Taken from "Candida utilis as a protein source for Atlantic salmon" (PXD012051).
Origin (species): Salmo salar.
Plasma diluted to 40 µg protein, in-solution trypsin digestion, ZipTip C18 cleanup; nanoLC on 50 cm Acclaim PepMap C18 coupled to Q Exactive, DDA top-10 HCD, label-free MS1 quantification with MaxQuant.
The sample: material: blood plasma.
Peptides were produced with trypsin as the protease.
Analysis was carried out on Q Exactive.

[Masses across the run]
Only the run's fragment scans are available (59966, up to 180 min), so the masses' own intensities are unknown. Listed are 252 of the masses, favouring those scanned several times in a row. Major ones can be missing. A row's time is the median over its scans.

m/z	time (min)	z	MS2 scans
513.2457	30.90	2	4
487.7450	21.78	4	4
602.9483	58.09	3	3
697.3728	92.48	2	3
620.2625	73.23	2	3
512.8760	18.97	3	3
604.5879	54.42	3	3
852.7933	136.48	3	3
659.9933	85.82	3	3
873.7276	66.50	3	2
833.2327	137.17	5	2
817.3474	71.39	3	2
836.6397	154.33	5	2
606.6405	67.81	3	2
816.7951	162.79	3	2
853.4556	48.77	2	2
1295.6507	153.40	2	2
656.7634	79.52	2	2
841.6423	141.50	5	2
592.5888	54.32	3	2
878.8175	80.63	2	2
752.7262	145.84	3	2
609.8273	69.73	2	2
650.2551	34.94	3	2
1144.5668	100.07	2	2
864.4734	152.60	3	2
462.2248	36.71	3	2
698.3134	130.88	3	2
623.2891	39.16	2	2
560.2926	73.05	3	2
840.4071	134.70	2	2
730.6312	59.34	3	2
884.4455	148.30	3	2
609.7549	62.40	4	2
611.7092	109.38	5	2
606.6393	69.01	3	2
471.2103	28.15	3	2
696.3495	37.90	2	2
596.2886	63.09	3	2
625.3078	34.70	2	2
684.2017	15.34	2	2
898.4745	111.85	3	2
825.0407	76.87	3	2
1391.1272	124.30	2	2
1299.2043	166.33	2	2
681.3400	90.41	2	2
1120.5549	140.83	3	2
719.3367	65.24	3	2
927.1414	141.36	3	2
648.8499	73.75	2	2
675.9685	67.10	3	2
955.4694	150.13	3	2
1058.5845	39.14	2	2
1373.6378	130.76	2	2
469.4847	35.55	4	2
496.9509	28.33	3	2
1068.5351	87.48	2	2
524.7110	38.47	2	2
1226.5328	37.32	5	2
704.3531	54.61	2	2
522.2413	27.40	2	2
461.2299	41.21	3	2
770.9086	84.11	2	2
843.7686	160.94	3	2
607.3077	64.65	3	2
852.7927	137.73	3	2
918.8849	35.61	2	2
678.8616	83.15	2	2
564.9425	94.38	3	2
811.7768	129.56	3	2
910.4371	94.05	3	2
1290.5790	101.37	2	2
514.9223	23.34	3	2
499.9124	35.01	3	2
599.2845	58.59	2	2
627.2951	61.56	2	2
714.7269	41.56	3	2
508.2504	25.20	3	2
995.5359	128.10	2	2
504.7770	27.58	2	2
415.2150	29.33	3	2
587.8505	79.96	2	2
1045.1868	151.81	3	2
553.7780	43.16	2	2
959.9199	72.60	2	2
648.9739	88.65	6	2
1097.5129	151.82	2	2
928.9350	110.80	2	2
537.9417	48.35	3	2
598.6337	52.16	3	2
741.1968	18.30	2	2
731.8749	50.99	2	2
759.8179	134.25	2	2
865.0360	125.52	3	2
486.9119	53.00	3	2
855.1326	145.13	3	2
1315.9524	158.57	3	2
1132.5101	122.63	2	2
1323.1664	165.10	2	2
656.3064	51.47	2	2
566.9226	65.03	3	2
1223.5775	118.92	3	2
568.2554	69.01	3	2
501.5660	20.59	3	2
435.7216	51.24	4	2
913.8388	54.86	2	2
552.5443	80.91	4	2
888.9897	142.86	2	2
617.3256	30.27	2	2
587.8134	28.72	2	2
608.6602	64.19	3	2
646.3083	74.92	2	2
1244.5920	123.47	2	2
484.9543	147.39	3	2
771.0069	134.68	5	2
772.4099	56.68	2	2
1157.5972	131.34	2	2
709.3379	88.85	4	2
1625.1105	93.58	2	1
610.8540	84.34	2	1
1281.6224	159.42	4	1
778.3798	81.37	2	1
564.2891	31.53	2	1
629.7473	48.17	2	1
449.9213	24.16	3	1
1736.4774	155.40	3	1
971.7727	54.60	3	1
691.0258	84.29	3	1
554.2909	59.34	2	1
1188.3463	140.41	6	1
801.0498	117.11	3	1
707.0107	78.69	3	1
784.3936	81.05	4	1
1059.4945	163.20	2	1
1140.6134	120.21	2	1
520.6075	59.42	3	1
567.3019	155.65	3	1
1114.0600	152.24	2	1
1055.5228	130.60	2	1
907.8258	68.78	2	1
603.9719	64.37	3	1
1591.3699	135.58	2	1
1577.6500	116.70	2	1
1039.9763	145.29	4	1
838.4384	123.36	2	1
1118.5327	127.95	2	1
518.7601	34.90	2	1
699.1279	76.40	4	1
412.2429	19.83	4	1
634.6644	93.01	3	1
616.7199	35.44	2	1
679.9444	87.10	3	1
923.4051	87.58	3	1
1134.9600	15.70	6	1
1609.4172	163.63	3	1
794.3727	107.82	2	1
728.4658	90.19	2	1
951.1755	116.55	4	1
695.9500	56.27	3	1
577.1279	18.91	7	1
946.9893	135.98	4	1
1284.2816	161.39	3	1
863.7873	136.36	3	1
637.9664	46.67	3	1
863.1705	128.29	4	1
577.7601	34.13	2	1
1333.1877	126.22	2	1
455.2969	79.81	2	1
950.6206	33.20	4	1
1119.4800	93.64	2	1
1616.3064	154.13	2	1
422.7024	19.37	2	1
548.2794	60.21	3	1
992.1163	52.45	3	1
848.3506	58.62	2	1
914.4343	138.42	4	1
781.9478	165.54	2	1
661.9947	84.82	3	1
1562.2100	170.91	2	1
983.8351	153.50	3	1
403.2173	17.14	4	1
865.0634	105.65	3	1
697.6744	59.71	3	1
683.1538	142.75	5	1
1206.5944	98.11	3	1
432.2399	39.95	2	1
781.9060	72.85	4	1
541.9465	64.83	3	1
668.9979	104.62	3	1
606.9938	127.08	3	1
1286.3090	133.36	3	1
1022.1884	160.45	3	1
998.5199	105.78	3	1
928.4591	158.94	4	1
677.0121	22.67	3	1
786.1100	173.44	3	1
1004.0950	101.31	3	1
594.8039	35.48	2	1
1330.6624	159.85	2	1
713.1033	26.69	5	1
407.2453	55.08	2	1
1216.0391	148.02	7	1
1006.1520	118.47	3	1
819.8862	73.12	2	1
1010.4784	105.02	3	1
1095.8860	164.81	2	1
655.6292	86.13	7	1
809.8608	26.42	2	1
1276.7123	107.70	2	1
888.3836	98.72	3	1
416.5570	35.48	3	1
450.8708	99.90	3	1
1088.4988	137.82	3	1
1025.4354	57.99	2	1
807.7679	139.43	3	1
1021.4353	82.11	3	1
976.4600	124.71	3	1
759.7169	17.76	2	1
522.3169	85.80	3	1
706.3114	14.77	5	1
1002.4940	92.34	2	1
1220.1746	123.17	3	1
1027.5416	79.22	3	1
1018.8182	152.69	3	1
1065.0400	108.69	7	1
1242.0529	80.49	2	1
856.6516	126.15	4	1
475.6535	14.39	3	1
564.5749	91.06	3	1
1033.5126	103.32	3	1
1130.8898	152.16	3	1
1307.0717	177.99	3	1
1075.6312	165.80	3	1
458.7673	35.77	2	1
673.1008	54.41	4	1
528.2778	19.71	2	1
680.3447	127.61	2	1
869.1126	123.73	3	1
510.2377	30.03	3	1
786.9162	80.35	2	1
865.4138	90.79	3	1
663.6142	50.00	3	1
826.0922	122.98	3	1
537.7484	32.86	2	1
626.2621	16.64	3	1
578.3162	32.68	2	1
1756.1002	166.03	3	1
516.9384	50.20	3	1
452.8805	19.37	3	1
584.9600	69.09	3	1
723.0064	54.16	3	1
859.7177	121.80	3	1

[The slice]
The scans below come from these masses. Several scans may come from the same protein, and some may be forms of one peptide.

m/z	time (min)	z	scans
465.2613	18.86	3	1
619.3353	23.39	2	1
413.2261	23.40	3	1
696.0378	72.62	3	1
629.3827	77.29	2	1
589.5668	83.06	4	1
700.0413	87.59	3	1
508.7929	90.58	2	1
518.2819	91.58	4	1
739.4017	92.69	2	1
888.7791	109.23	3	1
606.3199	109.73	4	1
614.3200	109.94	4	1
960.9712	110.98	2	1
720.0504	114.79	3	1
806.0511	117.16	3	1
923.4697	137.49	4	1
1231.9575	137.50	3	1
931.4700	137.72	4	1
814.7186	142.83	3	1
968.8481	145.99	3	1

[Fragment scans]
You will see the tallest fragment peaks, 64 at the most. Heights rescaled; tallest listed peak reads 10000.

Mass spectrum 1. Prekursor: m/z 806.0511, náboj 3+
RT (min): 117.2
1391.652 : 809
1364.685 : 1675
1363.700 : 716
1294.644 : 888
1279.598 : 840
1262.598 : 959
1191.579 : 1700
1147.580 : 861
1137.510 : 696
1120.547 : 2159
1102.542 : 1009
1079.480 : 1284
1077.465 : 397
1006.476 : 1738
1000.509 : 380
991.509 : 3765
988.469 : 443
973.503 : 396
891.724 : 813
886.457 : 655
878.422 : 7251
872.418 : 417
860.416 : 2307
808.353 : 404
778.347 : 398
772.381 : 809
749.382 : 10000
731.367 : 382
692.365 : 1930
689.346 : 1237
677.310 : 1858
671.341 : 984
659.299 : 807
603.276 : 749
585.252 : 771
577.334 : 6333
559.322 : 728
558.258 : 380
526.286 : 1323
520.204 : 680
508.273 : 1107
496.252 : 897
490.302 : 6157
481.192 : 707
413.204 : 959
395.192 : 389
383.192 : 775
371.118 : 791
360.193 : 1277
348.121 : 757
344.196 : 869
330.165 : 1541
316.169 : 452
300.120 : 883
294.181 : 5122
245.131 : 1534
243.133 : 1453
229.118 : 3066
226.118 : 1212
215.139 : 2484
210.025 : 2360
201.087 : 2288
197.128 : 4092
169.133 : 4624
ID: IDTPVYTTDM[Oxidation]AAELEGDSPVFK isolated at M+1
Confidence: 99%
Close rivals: nothing close
Protein: Apolipoprotein B-100 isoform X1 (apobb.1, A0A1S3M8X5)
Peak annotations: 197.128 (y3++) | 201.087 (int(AE)) | 215.139 (int(EL-CO)) | 229.118 (b2+) | 243.133 (int(EL)) | 294.181 (y2+) | 300.120 (int(DSP)) | 330.165 (b3+) | 344.196 (int(PVF)) | 360.193 (int(PVY)) | 413.204 (int(DTPV)) | 481.192 (int(YTTD)) | 490.302 (y4+) | 496.252 (y9++) | 508.273 (b5-H2O+) | 526.286 (b5+) | 559.322 (y5-H2O+) | 577.334 (y5+) | 671.341 (b6-H2O+) | 677.310 (int(PVYTTD)) | 689.346 (b6+) | 692.365 (y6+) | 731.367 (y7-H2O+) | 749.382 (y7+) | 772.381 (b7-H2O+) | 860.416 (y8-H2O+) | 878.422 (y8+) | 973.503 (y9-H2O+) | 988.469 (b9-H2O+) | 991.509 (y9+) | 1006.476 (b9+) | 1102.542 (y10-H2O+) | 1120.547 (y10+) | 1191.579 (y11+) | 1391.652 (y13-H2O+)

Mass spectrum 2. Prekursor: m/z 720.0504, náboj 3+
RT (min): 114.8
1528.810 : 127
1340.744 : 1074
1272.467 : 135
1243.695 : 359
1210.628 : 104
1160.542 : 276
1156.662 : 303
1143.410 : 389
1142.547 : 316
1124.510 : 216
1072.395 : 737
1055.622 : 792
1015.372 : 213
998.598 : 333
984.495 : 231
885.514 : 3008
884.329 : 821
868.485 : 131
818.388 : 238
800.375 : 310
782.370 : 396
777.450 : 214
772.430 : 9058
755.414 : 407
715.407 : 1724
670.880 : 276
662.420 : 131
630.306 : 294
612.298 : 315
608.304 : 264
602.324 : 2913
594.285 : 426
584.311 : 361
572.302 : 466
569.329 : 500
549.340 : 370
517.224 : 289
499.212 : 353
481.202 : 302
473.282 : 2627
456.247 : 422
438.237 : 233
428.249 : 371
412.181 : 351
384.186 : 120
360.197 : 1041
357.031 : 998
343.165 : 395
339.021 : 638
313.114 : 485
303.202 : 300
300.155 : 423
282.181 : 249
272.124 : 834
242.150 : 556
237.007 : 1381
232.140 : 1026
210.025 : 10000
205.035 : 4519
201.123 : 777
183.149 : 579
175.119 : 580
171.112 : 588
ID: DGVSASISTPSTGLLGLELQGR
Confidence: 99%
Close rivals: nothing close
Protein: Apolipoprotein B-100 isoform X1 (apobb.1, A0A1S3M8X5)
Peak annotations: 171.112 (int(GL)) | 175.119 (y1+) | 201.123 (int(SI)) | 232.140 (y2+) | 242.150 (int(LQ)) | 272.124 (b3+) | 300.155 (int(GLE)) | 360.197 (y3+) | 412.181 (b5-H2O+) | 456.247 (int(PSTGL)) | 473.282 (y4+) | 499.212 (b6-H2O+) | 517.224 (b6+) | 569.329 (int(PSTGLL)) | 584.311 (y5-H2O+) | 602.324 (y5+) | 612.298 (b7-H2O+) | 630.306 (b7+) | 670.880 (y13++) | 715.407 (y6+) | 772.430 (y7+) | 800.375 (b9-H2O+) | 818.388 (b9+) | 868.485 (y8-NH3+) | 885.514 (y8+) | 998.598 (y9+) | 1055.622 (y10+) | 1156.662 (y11+) | 1160.542 (b13+) | 1243.695 (y12+) | 1340.744 (y13+)

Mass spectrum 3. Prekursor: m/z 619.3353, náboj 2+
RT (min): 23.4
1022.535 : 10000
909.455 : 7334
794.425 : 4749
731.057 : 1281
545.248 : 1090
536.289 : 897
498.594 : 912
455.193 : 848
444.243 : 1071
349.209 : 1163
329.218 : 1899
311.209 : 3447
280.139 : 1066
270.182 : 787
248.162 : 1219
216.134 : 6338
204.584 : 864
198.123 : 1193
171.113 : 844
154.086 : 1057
ID: SKLDGTSSLTTK
Confidence: 90%
Close rivals: nothing close
Protein: Apolipoprotein B-100 isoform X1 (apobb.1, A0A1S3M8X5)
Peak annotations: 198.123 (b2-H2O+) | 216.134 (b2+) | 248.162 (y2+) | 311.209 (b3-H2O+) | 329.218 (b3+) | 349.209 (y3+) | 444.243 (b4+) | 794.425 (y8+) | 909.455 (y9+) | 1022.535 (y10+)

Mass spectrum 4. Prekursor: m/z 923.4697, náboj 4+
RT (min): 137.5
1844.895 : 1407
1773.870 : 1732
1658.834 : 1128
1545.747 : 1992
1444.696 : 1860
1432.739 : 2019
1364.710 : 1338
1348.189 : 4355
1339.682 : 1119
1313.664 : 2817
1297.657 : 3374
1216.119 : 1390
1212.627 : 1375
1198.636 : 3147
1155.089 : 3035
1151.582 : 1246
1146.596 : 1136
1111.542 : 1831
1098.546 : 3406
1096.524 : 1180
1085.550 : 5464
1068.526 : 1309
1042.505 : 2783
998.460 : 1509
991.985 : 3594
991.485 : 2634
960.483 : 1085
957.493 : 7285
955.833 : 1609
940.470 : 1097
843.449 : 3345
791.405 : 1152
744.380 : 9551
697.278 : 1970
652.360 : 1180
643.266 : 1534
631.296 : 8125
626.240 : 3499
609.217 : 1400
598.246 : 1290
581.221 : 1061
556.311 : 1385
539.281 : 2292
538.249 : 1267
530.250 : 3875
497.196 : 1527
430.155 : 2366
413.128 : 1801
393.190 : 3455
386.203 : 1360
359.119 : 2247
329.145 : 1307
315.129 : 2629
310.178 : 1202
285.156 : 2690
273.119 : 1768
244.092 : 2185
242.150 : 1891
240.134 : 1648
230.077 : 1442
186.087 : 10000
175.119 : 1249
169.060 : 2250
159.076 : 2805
ID: ANVDNEALGLTGNIILTHADLTMDIQNVITHSMR
Confidence: 99%
Close rivals: nothing close
Protein: Apolipoprotein B-100 isoform X1 (apobb.1, A0A1S3M8X5)
Peak annotations: 159.076 (int(TG)) | 169.060 (b2-NH3+) | 175.119 (y1+) | 186.087 (b2+) | 230.077 (int(DN)) | 242.150 (int(IQ)) | 244.092 (int(NE)) | 273.119 (int(TGN)) | 285.156 (b3+) | 315.129 (int(NEA)) | 329.145 (int(NVD)) | 359.119 (int(DNE)) | 386.203 (int(LTGN)) | 393.190 (y3+) | 430.155 (int(DNEA)) | 497.196 (b5-NH3+) | 530.250 (y4+) | 626.240 (b6-NH3+) | 631.296 (y5+) | 643.266 (b6+) | 697.278 (b7-NH3+) | 744.380 (y6+) | 843.449 (y7+) | 940.470 (y8-NH3+) | 957.493 (y8+) | 991.485 (y17++) | 991.985 (y17++ 13C) | 1068.526 (y9-NH3+) | 1085.550 (y9+) | 1098.546 (b11+) | 1155.089 (y20++) | 1198.636 (y10+) | 1313.664 (y11+) | 1432.739 (y26++) | 1444.696 (y12+) | 1545.747 (y13+) | 1658.834 (y14+) | 1773.870 (y15+) | 1844.895 (y16+)

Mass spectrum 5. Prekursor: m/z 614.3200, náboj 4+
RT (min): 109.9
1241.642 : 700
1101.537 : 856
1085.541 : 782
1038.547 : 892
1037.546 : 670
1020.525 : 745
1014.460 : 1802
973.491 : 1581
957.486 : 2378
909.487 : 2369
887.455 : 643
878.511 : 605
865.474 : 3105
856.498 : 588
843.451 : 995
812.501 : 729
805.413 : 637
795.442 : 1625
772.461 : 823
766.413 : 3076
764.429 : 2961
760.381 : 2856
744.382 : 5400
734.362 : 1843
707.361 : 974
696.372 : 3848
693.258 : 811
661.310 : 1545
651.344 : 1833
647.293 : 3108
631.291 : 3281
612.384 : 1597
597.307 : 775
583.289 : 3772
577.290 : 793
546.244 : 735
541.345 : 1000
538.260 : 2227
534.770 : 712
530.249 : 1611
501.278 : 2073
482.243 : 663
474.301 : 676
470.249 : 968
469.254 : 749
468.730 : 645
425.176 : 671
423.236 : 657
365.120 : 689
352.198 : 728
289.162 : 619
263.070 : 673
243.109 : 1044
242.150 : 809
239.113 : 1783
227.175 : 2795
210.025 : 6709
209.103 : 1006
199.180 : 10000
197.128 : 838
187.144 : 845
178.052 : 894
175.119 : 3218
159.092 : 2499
ID: IILTHADLTM[Oxidation]DIQNVITHSM[Oxidation]R
Confidence: 90%
Close rivals: nothing close
Protein: Apolipoprotein B-100 isoform X1 (apobb.1, A0A1S3M8X5)
Peak annotations: 175.119 (y1+) | 199.180 (a2+) | 227.175 (b2+) | 352.198 (int(LTH)) | 423.236 (int(LTHA)) | 425.176 (int(THAD)) | 482.243 (y4-CH4SO+) | 546.244 (y4+) | 647.293 (y5+) | 760.381 (y6+) | 764.429 (b7+) | 795.442 (y7-CH4SO+) | 909.487 (y8-CH4SO+) | 973.491 (y8+) | 1037.546 (y9-CH4SO+) | 1101.537 (y9+)

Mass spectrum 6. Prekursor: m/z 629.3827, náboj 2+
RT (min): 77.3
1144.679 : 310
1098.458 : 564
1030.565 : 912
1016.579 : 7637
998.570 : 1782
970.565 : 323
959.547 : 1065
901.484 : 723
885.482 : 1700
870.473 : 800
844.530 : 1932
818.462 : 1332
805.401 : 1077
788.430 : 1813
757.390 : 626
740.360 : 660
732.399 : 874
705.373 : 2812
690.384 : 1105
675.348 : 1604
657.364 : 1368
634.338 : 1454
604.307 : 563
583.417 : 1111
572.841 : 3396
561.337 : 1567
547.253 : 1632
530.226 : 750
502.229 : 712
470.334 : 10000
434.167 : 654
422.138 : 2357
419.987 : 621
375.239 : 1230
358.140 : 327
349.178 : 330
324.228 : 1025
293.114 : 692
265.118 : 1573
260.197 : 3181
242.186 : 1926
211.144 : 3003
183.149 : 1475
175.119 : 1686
ID: LKGDFNLPLIK
Confidence: 99%
Close rivals: nothing close
Protein: Apolipoprotein B-100 isoform X1 (apobb.1, A0A1S3M8X5)
Peak annotations: 183.149 (int(LP-CO)) | 211.144 (int(LP)) | 242.186 (b2+) | 260.197 (y2+) | 324.228 (int(LPL)) | 434.167 (int(GDFN)) | 470.334 (y4+) | 572.841 (y10++) | 583.417 (y5+) | 675.348 (b6+) | 788.430 (b7+) | 844.530 (y7+) | 885.482 (b8+) | 959.547 (y8+) | 998.570 (b9+) | 1016.579 (y9+) | 1144.679 (y10+)

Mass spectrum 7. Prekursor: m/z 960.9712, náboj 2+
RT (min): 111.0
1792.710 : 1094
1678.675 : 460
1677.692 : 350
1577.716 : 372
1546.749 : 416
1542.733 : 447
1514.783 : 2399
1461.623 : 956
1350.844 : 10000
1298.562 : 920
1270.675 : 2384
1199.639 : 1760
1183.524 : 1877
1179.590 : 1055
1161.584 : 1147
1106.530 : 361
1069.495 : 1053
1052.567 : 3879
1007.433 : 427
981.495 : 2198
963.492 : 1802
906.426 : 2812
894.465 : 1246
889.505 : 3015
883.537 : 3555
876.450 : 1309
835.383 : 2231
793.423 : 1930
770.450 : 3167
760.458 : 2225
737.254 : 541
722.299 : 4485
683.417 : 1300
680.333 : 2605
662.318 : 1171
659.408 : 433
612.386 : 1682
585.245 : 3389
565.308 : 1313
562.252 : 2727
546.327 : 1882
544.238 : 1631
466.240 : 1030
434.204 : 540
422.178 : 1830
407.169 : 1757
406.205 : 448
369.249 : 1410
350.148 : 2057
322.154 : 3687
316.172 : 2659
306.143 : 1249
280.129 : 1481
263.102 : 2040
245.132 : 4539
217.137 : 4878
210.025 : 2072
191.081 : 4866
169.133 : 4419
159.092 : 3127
ID: HTLNVDITSPTFTDVNF
Confidence: 99%
Close rivals: nothing close
Protein: Apolipoprotein B-100 isoform X1 (apobb.1, A0A1S3M8X5)
Peak annotations: 263.102 (y2-NH3+) | 280.129 (y2+) | 466.240 (b4+) | 565.308 (b5+) | 662.318 (b6-H2O+) | 680.333 (b6+) | 793.423 (b7+) | 876.450 (b8-H2O+) | 894.465 (b8+) | 963.492 (b9-H2O+) | 981.495 (b9+) | 1161.584 (b11-H2O+) | 1179.590 (b11+) | 1542.733 (b14+)

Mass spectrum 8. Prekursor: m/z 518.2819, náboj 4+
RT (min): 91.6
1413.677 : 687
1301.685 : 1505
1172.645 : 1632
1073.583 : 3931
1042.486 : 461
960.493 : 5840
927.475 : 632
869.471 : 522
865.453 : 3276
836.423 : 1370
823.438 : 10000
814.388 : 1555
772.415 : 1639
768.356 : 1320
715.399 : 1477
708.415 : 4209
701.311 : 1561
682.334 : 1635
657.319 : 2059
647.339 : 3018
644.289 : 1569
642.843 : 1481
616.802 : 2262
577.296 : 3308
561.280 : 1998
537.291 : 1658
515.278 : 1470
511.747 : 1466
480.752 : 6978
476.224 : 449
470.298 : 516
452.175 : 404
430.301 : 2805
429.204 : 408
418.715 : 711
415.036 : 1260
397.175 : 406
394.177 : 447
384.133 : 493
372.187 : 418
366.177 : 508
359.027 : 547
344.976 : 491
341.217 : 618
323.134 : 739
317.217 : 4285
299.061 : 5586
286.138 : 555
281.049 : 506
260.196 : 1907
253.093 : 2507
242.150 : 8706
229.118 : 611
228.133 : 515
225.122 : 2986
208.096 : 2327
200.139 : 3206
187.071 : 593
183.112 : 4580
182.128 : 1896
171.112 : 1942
ID: LQVADNKEVLHDMFLGLK
Confidence: 99%
Close rivals: nothing close
Protein: Apolipoprotein B-100 isoform X1 (apobb.1, A0A1S3M8X5)
Peak annotations: 171.112 (int(VA)) | 187.071 (int(AD)) | 200.139 (int(QV-CO)) | 225.122 (b2-NH3+) | 228.133 (int(QV)) | 229.118 (int(EV)) | 242.150 (b2+) | 253.093 (int(HD)) | 260.196 (y2+) | 286.138 (int(VAD)) | 317.217 (y3+) | 341.217 (b3+) | 366.177 (int(LHD)) | 372.187 (int(NKE)) | 384.133 (int(HDM)) | 429.204 (int(ADNK)) | 430.301 (y4+) | 470.298 (int(KEVL)) | 480.752 (y8++) | 515.278 (y13+++) | 537.291 (y9++) | 577.296 (y15+++) | 642.843 (y11-NH3++) | 708.415 (y6+) | 715.399 (y12++) | 772.415 (y13++) | 823.438 (y7+) | 865.453 (y15++) | 960.493 (y8+) | 1073.583 (y9+) | 1172.645 (y10+) | 1301.685 (y11+)

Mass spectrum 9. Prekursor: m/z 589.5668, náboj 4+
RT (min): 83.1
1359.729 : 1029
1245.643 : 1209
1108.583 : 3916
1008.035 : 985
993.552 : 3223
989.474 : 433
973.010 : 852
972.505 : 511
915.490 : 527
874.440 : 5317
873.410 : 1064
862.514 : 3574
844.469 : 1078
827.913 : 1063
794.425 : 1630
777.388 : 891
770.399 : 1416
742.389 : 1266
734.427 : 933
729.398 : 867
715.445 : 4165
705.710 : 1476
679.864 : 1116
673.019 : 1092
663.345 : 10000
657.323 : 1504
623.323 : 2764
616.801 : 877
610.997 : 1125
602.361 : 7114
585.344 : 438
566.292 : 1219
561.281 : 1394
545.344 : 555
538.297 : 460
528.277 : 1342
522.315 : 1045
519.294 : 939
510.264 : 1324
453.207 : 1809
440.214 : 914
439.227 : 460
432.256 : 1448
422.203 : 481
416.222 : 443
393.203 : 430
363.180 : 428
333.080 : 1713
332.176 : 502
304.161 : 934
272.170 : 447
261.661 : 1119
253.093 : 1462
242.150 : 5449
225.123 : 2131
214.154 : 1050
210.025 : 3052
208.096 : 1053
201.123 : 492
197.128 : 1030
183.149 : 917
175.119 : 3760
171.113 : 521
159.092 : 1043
Compared with scan 8, the neutral mass is about 285.14 Da heavier. Shared peaks include that scan's b2+. Moved by the same mass: that scan's y2+ to 545.344 (y4+ here), y3+ to 602.361 (y5+ here), y4+ to 715.445 (y6+ here), y6+ to 993.552 (y8+ here), y7+ to 1108.583 (y9+ here).
ID: LQVADNKEVLHDMFLGLKER
Confidence: 99%
Close rivals: nothing close
Protein: Apolipoprotein B-100 isoform X1 (apobb.1, A0A1S3M8X5)
Peak annotations: 171.113 (int(VA)) | 175.119 (y1+) | 214.154 (a2+) | 225.123 (b2-NH3+) | 242.150 (b2+) | 253.093 (int(HD)) | 304.161 (y2+) | 432.256 (y3+) | 545.344 (y4+) | 602.361 (y5+) | 623.323 (y10++) | 679.864 (y11++) | 715.445 (y6+) | 729.398 (y12++) | 862.514 (y7+) | 972.505 (y16++) | 973.010 (y16++ 13C) | 993.552 (y8+) | 1108.583 (y9+) | 1245.643 (y10+)

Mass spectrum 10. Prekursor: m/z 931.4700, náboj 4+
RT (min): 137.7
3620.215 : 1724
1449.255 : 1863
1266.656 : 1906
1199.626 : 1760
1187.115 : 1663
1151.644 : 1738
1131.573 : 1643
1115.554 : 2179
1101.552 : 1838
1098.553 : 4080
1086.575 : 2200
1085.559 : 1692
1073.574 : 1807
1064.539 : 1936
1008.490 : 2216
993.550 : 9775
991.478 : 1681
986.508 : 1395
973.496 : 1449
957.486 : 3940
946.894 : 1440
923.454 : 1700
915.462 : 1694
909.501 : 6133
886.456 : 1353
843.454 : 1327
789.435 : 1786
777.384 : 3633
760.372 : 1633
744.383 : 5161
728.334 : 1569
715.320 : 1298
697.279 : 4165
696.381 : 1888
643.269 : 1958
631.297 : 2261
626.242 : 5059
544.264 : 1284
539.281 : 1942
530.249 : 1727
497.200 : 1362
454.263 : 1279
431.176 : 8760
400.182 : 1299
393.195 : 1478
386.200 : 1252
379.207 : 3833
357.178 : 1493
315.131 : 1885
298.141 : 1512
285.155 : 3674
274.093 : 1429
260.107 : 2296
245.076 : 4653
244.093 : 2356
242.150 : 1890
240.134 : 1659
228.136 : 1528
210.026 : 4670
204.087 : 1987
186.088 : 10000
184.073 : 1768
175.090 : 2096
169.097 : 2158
Relative to scan 4, the neutral mass is about 32.00 Da heavier. Recurring here: that scan's b11+, y3+, y4+, y5+, y6+, y7+, y8+ and y9+.
ID: ANVDNEALGLTGNIILTH[Oxidation]ADLTM[Oxidation]DIQNVITHSMR
Confidence: 90%
Close rivals: nothing close
Protein: Apolipoprotein B-100 isoform X1 (apobb.1, A0A1S3M8X5)
Peak annotations: 186.088 (b2+) | 242.150 (int(ALG)) | 285.155 (b3+) | 315.131 (int(NEA)) | 357.178 (int(DIQ)) | 393.195 (y3+) | 400.182 (b4+) | 497.200 (b5-NH3+) | 530.249 (y4+) | 626.242 (b6-NH3+) | 631.297 (y5+) | 643.269 (b6+) | 697.279 (b7-NH3+) | 744.383 (y6+) | 843.454 (y7+) | 923.454 (b18-NH3++) | 957.486 (y8+) | 1085.559 (y9+) | 1098.553 (b11+)

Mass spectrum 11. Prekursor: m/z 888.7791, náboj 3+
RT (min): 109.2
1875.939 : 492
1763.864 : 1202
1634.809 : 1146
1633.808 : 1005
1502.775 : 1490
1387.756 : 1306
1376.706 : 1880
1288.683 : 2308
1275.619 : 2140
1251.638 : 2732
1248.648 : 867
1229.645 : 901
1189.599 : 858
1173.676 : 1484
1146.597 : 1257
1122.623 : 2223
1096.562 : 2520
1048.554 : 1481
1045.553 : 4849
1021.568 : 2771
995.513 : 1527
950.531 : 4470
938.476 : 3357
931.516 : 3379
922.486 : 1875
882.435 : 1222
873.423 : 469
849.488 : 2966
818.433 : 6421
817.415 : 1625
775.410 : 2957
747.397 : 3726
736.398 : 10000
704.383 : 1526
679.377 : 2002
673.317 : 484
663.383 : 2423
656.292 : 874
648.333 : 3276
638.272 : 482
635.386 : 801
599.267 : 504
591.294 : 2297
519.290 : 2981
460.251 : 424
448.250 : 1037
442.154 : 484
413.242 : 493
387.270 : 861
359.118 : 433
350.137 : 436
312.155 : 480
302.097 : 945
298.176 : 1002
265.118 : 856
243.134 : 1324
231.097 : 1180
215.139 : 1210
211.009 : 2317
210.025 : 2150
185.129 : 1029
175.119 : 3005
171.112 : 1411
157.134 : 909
ID: LGNGETTILEMDVDENLAVEASVSR isolated at M+2
Confidence: 80%
Close rivals: LGN[Deamidated]GETTILEMDVDENLAVEASVSR isolated at M+1 - 10%
A deamidated peptide is hard to tell from a heavier isotope of the unmodified one.
Protein: Apolipoprotein B-100 isoform X1 (apobb.1, A0A1S3M8X5)
Peak annotations (best match): 171.112 (b2+) | 175.119 (y1+) | 359.118 (int(DEN)) | 413.242 (int(LAVE)) | 448.250 (y4+) | 519.290 (y5+) | 648.333 (y6+) | 656.292 (b7-NH3+) | 673.317 (b7+) | 747.397 (y7+) | 818.433 (y8+) | 882.435 (prec-NH3+++) | 931.516 (y9+) | 995.513 (y18++) | 1045.553 (y10+) | 1096.562 (y20++)

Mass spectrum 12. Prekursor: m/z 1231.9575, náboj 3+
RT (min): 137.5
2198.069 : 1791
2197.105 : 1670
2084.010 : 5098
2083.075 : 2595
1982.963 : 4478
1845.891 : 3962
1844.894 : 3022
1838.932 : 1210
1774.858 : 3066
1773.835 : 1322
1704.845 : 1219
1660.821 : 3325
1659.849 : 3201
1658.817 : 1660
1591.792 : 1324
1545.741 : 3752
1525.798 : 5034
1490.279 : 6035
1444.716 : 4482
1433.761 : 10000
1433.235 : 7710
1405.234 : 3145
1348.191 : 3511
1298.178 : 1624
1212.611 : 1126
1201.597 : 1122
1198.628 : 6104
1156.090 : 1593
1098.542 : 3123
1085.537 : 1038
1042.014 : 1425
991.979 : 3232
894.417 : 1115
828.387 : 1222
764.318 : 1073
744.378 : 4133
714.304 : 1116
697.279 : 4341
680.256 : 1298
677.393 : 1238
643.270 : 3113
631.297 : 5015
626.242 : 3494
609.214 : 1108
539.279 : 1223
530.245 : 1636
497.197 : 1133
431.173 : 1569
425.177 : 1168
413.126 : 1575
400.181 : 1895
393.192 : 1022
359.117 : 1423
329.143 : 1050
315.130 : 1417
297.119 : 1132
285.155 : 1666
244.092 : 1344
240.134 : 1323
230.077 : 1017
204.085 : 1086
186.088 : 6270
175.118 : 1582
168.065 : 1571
ID: ANVDNEALGLTGN[Deamidated]IILTHADLTMDIQNVITHSMR isolated at M+2
Confidence: 90%
Close rivals: nothing close
Protein: Apolipoprotein B-100 isoform X1 (apobb.1, A0A1S3M8X5)
Peak annotations: 175.118 (y1+) | 186.088 (b2+) | 230.077 (int(DN)) | 244.092 (int(NE)) | 285.155 (b3+) | 297.119 (int(NEA-H2O)) | 315.130 (int(NEA)) | 329.143 (int(NVD)) | 359.117 (int(DNE)) | 393.192 (y3+) | 400.181 (b4+) | 425.177 (int(THAD)) | 497.197 (b5-NH3+) | 530.245 (y4+) | 626.242 (b6-NH3+) | 631.297 (y5+) | 643.270 (b6+) | 697.279 (b7-NH3+) | 714.304 (b7+) | 744.378 (y6+) | 1042.014 (y18++) | 1085.537 (y9+) | 1098.542 (b11+) | 1198.628 (y10+) | 1348.191 (y24++) | 1433.235 (y26++) | 1444.716 (y12+) | 1545.741 (y13+) | 1658.817 (y14+) | 1773.835 (y15+) | 1844.894 (y16+) | 1845.891 (y16+ 13C)

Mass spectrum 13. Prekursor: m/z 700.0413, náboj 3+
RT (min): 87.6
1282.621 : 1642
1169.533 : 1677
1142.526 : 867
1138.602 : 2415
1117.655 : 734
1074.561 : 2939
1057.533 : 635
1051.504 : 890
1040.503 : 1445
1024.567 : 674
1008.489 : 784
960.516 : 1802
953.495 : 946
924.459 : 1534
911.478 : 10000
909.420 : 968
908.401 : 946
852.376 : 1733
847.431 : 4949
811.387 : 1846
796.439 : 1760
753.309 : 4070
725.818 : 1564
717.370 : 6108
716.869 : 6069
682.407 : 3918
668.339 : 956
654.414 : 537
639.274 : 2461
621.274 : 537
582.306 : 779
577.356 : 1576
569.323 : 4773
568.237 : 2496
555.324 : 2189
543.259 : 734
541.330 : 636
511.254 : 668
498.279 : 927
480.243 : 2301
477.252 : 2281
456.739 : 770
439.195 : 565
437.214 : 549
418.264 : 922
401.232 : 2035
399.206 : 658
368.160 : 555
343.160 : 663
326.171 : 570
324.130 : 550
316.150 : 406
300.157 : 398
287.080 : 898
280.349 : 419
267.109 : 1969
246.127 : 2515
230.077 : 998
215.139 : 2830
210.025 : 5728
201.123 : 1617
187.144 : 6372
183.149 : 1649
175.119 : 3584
ID: MRIPAINDLNLYEHTGLK
Confidence: 99%
Close rivals: nothing close
Protein: Apolipoprotein B-100 isoform X1 (apobb.1, A0A1S3M8X5)
Peak annotations: 201.123 (b3++) | 343.160 (int(IND)) | 401.232 (b3+) | 418.264 (y4+) | 498.279 (b4+) | 511.254 (int(PAIND)) | 541.330 (a5+) | 543.259 (int(LYEH)) | 555.324 (y5+) | 569.323 (b5+) | 654.414 (a6+) | 682.407 (b6+) | 796.439 (b7+) | 847.431 (y7+) | 911.478 (b8+) | 960.516 (y8+) | 1024.567 (b9+) | 1057.533 (y9-NH3+) | 1074.561 (y9+) | 1138.602 (b10+)

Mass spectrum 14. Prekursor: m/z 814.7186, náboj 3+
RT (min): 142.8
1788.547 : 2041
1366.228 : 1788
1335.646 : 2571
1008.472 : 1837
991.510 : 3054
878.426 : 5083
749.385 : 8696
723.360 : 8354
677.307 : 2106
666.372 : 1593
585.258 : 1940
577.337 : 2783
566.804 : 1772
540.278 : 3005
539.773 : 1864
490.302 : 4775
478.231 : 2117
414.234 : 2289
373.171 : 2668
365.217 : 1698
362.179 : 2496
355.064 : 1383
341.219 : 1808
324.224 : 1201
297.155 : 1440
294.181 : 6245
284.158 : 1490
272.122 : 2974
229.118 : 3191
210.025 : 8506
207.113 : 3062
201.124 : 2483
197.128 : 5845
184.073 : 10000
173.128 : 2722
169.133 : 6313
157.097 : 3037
ID: [Carbamyl]-IDTPVYTTDMAAELEGDSPVFK
Confidence: 35%
Close rivals: nothing close
Protein: Apolipoprotein B-100 isoform X1 (apobb.1, A0A1S3M8X5), if the peptide is right
Peak annotations: 157.097 (b1+) | 197.128 (y3++) | 272.122 (b2+) | 284.158 (int(SPV)) | 294.181 (y2+) | 373.171 (b3+) | 490.302 (y4+) | 577.337 (y5+) | 749.385 (y7+) | 878.426 (y8+) | 991.510 (y9+)

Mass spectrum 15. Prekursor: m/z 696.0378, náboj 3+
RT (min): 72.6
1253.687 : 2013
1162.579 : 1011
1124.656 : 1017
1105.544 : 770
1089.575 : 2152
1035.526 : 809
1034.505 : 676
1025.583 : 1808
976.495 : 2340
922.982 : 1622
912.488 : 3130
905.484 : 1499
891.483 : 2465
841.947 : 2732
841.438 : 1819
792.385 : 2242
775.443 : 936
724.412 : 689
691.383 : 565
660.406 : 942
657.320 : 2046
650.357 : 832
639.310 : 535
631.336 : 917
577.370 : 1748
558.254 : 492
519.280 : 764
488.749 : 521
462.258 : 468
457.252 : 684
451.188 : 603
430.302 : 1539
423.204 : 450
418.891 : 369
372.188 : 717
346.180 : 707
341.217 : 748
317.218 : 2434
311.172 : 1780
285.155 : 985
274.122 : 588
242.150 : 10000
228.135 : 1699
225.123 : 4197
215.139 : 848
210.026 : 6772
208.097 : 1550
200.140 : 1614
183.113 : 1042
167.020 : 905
Relative to scan 8, this peptide measures about 15.99 Da heavier. The peaks in common include scan 8's b2+, b3+, y3+ and y4+. Moved by the same mass, divided by the ion's charge: scan 8's y6+ to 724.412, y8+ to 976.495, y8++ to 488.749, y9+ to 1089.575.
ID: LQVADNKEVLHDM[Oxidation]FLGLK
Confidence: 90%
Close rivals: nothing close
Protein: Apolipoprotein B-100 isoform X1 (apobb.1, A0A1S3M8X5)
Peak annotations: 225.123 (b2-NH3+) | 242.150 (b2+) | 317.218 (y3+) | 341.217 (b3+) | 372.188 (int(NKE)) | 430.302 (y4+) | 488.749 (y8++) | 577.370 (y5+) | 660.406 (y6-CH4SO+) | 724.412 (y6+) | 912.488 (y8-CH4SO+) | 922.982 (y16++) | 976.495 (y8+) | 1025.583 (y9-CH4SO+) | 1089.575 (y9+) | 1253.687 (y11-CH4SO+)

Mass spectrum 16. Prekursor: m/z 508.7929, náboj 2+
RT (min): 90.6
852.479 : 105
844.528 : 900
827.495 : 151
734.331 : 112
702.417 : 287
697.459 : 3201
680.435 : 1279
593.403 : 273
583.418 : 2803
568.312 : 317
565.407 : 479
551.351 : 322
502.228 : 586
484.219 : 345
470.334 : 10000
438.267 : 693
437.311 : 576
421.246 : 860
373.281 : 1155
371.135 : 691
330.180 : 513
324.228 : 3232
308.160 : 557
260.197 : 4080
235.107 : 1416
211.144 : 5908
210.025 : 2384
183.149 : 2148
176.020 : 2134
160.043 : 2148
Relative to scan 6, this peptide measures about 241.18 Da lighter. Shared peaks include that scan's y2+, y4+, y5+ and y7+.
ID: GDFNLPLIK
Confidence: 99%
Close rivals: nothing close
Protein: Apolipoprotein B-100 isoform X1 (apobb.1, A0A1S3M8X5)
Peak annotations: 183.149 (int(LP-CO)) | 211.144 (int(LP)) | 260.197 (y2+) | 324.228 (int(LPL)) | 373.281 (y3+) | 437.311 (int(LPLI)) | 438.267 (int(NLPL)) | 470.334 (y4+) | 583.418 (y5+) | 680.435 (y6-NH3+) | 697.459 (y6+) | 827.495 (y7-NH3+) | 844.528 (y7+)

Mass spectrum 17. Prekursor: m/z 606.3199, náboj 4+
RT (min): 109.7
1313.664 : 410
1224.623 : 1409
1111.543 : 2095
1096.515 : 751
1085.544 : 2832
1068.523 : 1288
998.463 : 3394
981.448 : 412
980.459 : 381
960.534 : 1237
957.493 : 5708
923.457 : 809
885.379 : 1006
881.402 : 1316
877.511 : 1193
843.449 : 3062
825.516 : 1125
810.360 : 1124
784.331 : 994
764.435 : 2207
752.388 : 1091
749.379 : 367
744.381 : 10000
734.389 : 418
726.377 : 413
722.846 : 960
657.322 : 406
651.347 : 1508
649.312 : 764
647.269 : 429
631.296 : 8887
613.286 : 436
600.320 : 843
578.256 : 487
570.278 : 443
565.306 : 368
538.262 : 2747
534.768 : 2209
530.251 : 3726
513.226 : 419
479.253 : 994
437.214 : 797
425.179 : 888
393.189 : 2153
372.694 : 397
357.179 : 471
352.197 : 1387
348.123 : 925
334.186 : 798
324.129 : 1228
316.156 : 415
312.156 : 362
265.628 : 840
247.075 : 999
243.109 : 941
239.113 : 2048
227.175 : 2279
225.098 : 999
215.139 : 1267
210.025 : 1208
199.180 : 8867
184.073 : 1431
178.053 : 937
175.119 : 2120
Compared with scan 5, this peptide measures about 32.00 Da lighter. Shared peaks include that scan's b2+, b7+ and y1+.
ID: IILTHADLTMDIQNVITHSMR
Confidence: 99%
Close rivals: nothing close
Protein: Apolipoprotein B-100 isoform X1 (apobb.1, A0A1S3M8X5)
Peak annotations: 175.119 (y1+) | 199.180 (a2+) | 215.139 (int(LT)) | 225.098 (int(HS)) | 227.175 (b2+) | 239.113 (int(TH)) | 243.109 (int(QN)) | 247.075 (int(MD)) | 265.628 (y4++) | 316.156 (y5++) | 324.129 (int(HAD)) | 334.186 (int(LTH-H2O)) | 348.123 (int(TMD)) | 352.197 (int(LTH)) | 357.179 (int(DIQ)) | 372.694 (y6++) | 393.189 (y3+) | 425.179 (int(THAD)) | 437.214 (int(HADL)) | 479.253 (y8++) | 513.226 (y4-NH3+) | 530.251 (y4+) | 534.768 (y9-NH3++) | 613.286 (y5-H2O+) | 631.296 (y5+) | 657.322 (y11++) | 722.846 (y12++) | 726.377 (y6-H2O+) | 744.381 (y6+) | 764.435 (b7+) | 843.449 (y7+) | 877.511 (b8+) | 957.493 (y8+) | 960.534 (b9-H2O+) | 1068.523 (y9-NH3+) | 1085.544 (y9+) | 1224.623 (b11+) | 1313.664 (y11+)

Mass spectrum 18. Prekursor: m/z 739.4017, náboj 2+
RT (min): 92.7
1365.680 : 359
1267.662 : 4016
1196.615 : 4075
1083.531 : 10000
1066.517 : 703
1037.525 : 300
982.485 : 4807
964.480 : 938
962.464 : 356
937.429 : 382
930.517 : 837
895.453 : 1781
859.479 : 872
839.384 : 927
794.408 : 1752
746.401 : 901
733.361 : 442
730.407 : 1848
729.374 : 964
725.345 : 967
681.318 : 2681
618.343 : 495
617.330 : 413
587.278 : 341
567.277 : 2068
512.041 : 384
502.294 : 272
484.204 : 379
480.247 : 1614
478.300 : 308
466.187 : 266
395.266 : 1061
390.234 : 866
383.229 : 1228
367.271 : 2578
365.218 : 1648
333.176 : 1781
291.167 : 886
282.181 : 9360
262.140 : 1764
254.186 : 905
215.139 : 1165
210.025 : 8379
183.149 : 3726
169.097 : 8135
ID: LPAITSTLNSFADK
Confidence: 99%
Close rivals: nothing close
Protein: Apolipoprotein B-100 isoform X1 (apobb.1, A0A1S3M8X5)
Peak annotations: 169.097 (int(PA)) | 183.149 (a2+) | 215.139 (int(IT)) | 254.186 (a3+) | 262.140 (y2+) | 282.181 (b3+) | 333.176 (y3+) | 367.271 (a4+) | 383.229 (int(PAIT)) | 395.266 (b4+) | 478.300 (b5-H2O+) | 480.247 (y4+) | 567.277 (y5+) | 681.318 (y6+) | 794.408 (y7+) | 895.453 (y8+) | 964.480 (y9-H2O+) | 982.485 (y9+) | 1083.531 (y10+) | 1196.615 (y11+) | 1267.662 (y12+)

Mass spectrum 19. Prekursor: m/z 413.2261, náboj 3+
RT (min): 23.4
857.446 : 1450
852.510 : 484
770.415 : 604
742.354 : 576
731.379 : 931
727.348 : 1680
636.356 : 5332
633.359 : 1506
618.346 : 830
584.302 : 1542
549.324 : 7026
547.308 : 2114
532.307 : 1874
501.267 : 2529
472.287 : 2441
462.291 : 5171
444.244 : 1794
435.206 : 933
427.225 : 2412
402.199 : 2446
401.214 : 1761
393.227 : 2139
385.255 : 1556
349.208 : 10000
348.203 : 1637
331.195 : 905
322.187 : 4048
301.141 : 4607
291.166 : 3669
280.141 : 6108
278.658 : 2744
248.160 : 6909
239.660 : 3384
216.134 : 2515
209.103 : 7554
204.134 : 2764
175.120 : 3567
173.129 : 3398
Same neutral mass as scan 3, at another charge and at about the same time. Shared peaks include scan 3's b2+, b4+, y2+ and y3+.
ID: SKLDGTSSLTTK
Confidence: 99%
Close rivals: nothing close
Protein: Apolipoprotein B-100 isoform X1 (apobb.1, A0A1S3M8X5)
Peak annotations: 216.134 (b2+) | 248.160 (y2+) | 331.195 (y3-H2O+) | 349.208 (y3+) | 444.244 (b4+) | 462.291 (y4+) | 501.267 (b5+) | 549.324 (y5+) | 584.302 (b6-H2O+) | 618.346 (y6-H2O+) | 636.356 (y6+)

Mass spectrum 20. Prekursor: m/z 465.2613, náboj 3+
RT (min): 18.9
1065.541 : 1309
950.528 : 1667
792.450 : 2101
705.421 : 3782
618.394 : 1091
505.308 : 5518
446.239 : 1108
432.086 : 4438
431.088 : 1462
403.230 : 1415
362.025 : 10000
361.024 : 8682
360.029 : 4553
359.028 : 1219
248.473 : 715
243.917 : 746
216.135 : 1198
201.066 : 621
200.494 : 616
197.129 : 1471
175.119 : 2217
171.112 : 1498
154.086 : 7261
Relative to scan 19, the neutral mass is about 156.11 Da heavier. Recurring here: that scan's b2+. Shifted by that mass: scan 19's y3+ to 505.308 (y4+ here), y4+ to 618.394 (y5+ here), y5+ to 705.421 (y6+ here), y6+ to 792.450 (y7+ here).
ID: SKLDGTSSLTTKR
Confidence: 99%
Close rivals: nothing close
Protein: Apolipoprotein B-100 isoform X1 (apobb.1, A0A1S3M8X5)
Peak annotations: 175.119 (y1+) | 216.135 (b2+) | 505.308 (y4+) | 618.394 (y5+) | 705.421 (y6+) | 792.450 (y7+) | 950.528 (y9+) | 1065.541 (y10+)

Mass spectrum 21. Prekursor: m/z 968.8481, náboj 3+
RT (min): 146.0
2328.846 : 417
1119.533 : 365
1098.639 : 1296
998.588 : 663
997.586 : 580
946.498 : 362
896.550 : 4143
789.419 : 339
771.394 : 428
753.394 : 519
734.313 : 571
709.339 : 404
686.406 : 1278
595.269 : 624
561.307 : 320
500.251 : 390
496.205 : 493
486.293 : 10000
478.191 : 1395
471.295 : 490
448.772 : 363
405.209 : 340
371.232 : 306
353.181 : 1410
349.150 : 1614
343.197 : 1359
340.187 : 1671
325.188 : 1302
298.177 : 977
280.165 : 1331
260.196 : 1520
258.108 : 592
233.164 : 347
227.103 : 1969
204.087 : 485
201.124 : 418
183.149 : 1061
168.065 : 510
ID: EAGIFATVNSEANLEFLTTPISIPEIK
Confidence: 90%
Close rivals: nothing close
Protein: Apolipoprotein B-100 isoform X1 (apobb.1, A0A1S3M8X5)
Peak annotations: 201.124 (int(TV)) | 227.103 (int(PE)) | 258.108 (b3+) | 260.196 (y2+) | 280.165 (int(PIS-H2O)) | 298.177 (int(PIS)) | 340.187 (int(IPE)) | 353.181 (b4-H2O+) | 371.232 (y3-H2O+) | 448.772 (y8++) | 486.293 (y4+) | 500.251 (b5-H2O+) | 686.406 (y6+) | 771.394 (b8-H2O+) | 789.419 (b8+) | 896.550 (y8+) | 997.586 (y9+) | 998.588 (y9+ 13C) | 1098.639 (y10+) | 1119.533 (b11+)

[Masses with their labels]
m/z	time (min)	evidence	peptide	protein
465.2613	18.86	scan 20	SKLDGTSSLTTKR	apobb.1
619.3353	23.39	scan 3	SKLDGTSSLTTK	apobb.1
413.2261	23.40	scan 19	SKLDGTSSLTTK	apobb.1
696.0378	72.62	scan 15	LQVADNKEVLHDM[Oxidation]FLGLK	apobb.1
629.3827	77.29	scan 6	LKGDFNLPLIK	apobb.1
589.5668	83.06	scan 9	LQVADNKEVLHDMFLGLKER	apobb.1
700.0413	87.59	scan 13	MRIPAINDLNLYEHTGLK	apobb.1
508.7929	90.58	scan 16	GDFNLPLIK	apobb.1
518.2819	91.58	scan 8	LQVADNKEVLHDMFLGLK	apobb.1
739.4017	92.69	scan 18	LPAITSTLNSFADK	apobb.1
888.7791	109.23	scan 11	LGNGETTILEMDVDENLAVEASVSR isolated at M+2 (uncertain)	apobb.1
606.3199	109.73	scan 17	IILTHADLTMDIQNVITHSMR	apobb.1
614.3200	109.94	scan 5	IILTHADLTM[Oxidation]DIQNVITHSM[Oxidation]R	apobb.1
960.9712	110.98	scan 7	HTLNVDITSPTFTDVNF	apobb.1
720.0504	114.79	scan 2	DGVSASISTPSTGLLGLELQGR	apobb.1
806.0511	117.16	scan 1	IDTPVYTTDM[Oxidation]AAELEGDSPVFK isolated at M+1	apobb.1
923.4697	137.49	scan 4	ANVDNEALGLTGNIILTHADLTMDIQNVITHSMR	apobb.1
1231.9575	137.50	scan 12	ANVDNEALGLTGN[Deamidated]IILTHADLTMDIQNVITHSMR isolated at M+2	apobb.1
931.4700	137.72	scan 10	ANVDNEALGLTGNIILTH[Oxidation]ADLTM[Oxidation]DIQNVITHSMR	apobb.1
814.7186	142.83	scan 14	[Carbamyl]-IDTPVYTTDMAAELEGDSPVFK (only a guess)	apobb.1, if the peptide is right
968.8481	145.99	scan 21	EAGIFATVNSEANLEFLTTPISIPEIK	apobb.1

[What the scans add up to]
- Scans 1, 2, 3, 4, 5, 6, 7, 8, 9, 10, 11, 12, 13, 15, 16, 17, 18, 19, 20 and 21: 15 peptides of Apolipoprotein B-100 isoform X1 (apobb.1, A0A1S3M8X5). These scans cover residues 2948-2974, 2980-2997, 3068-3080, 3151-3161, 3230-3254, 3332-3353, 3377-3410, 3422-3438, 3445-3466 and 3504-3537 of its 3630 residues. Scan 14 may belong here too.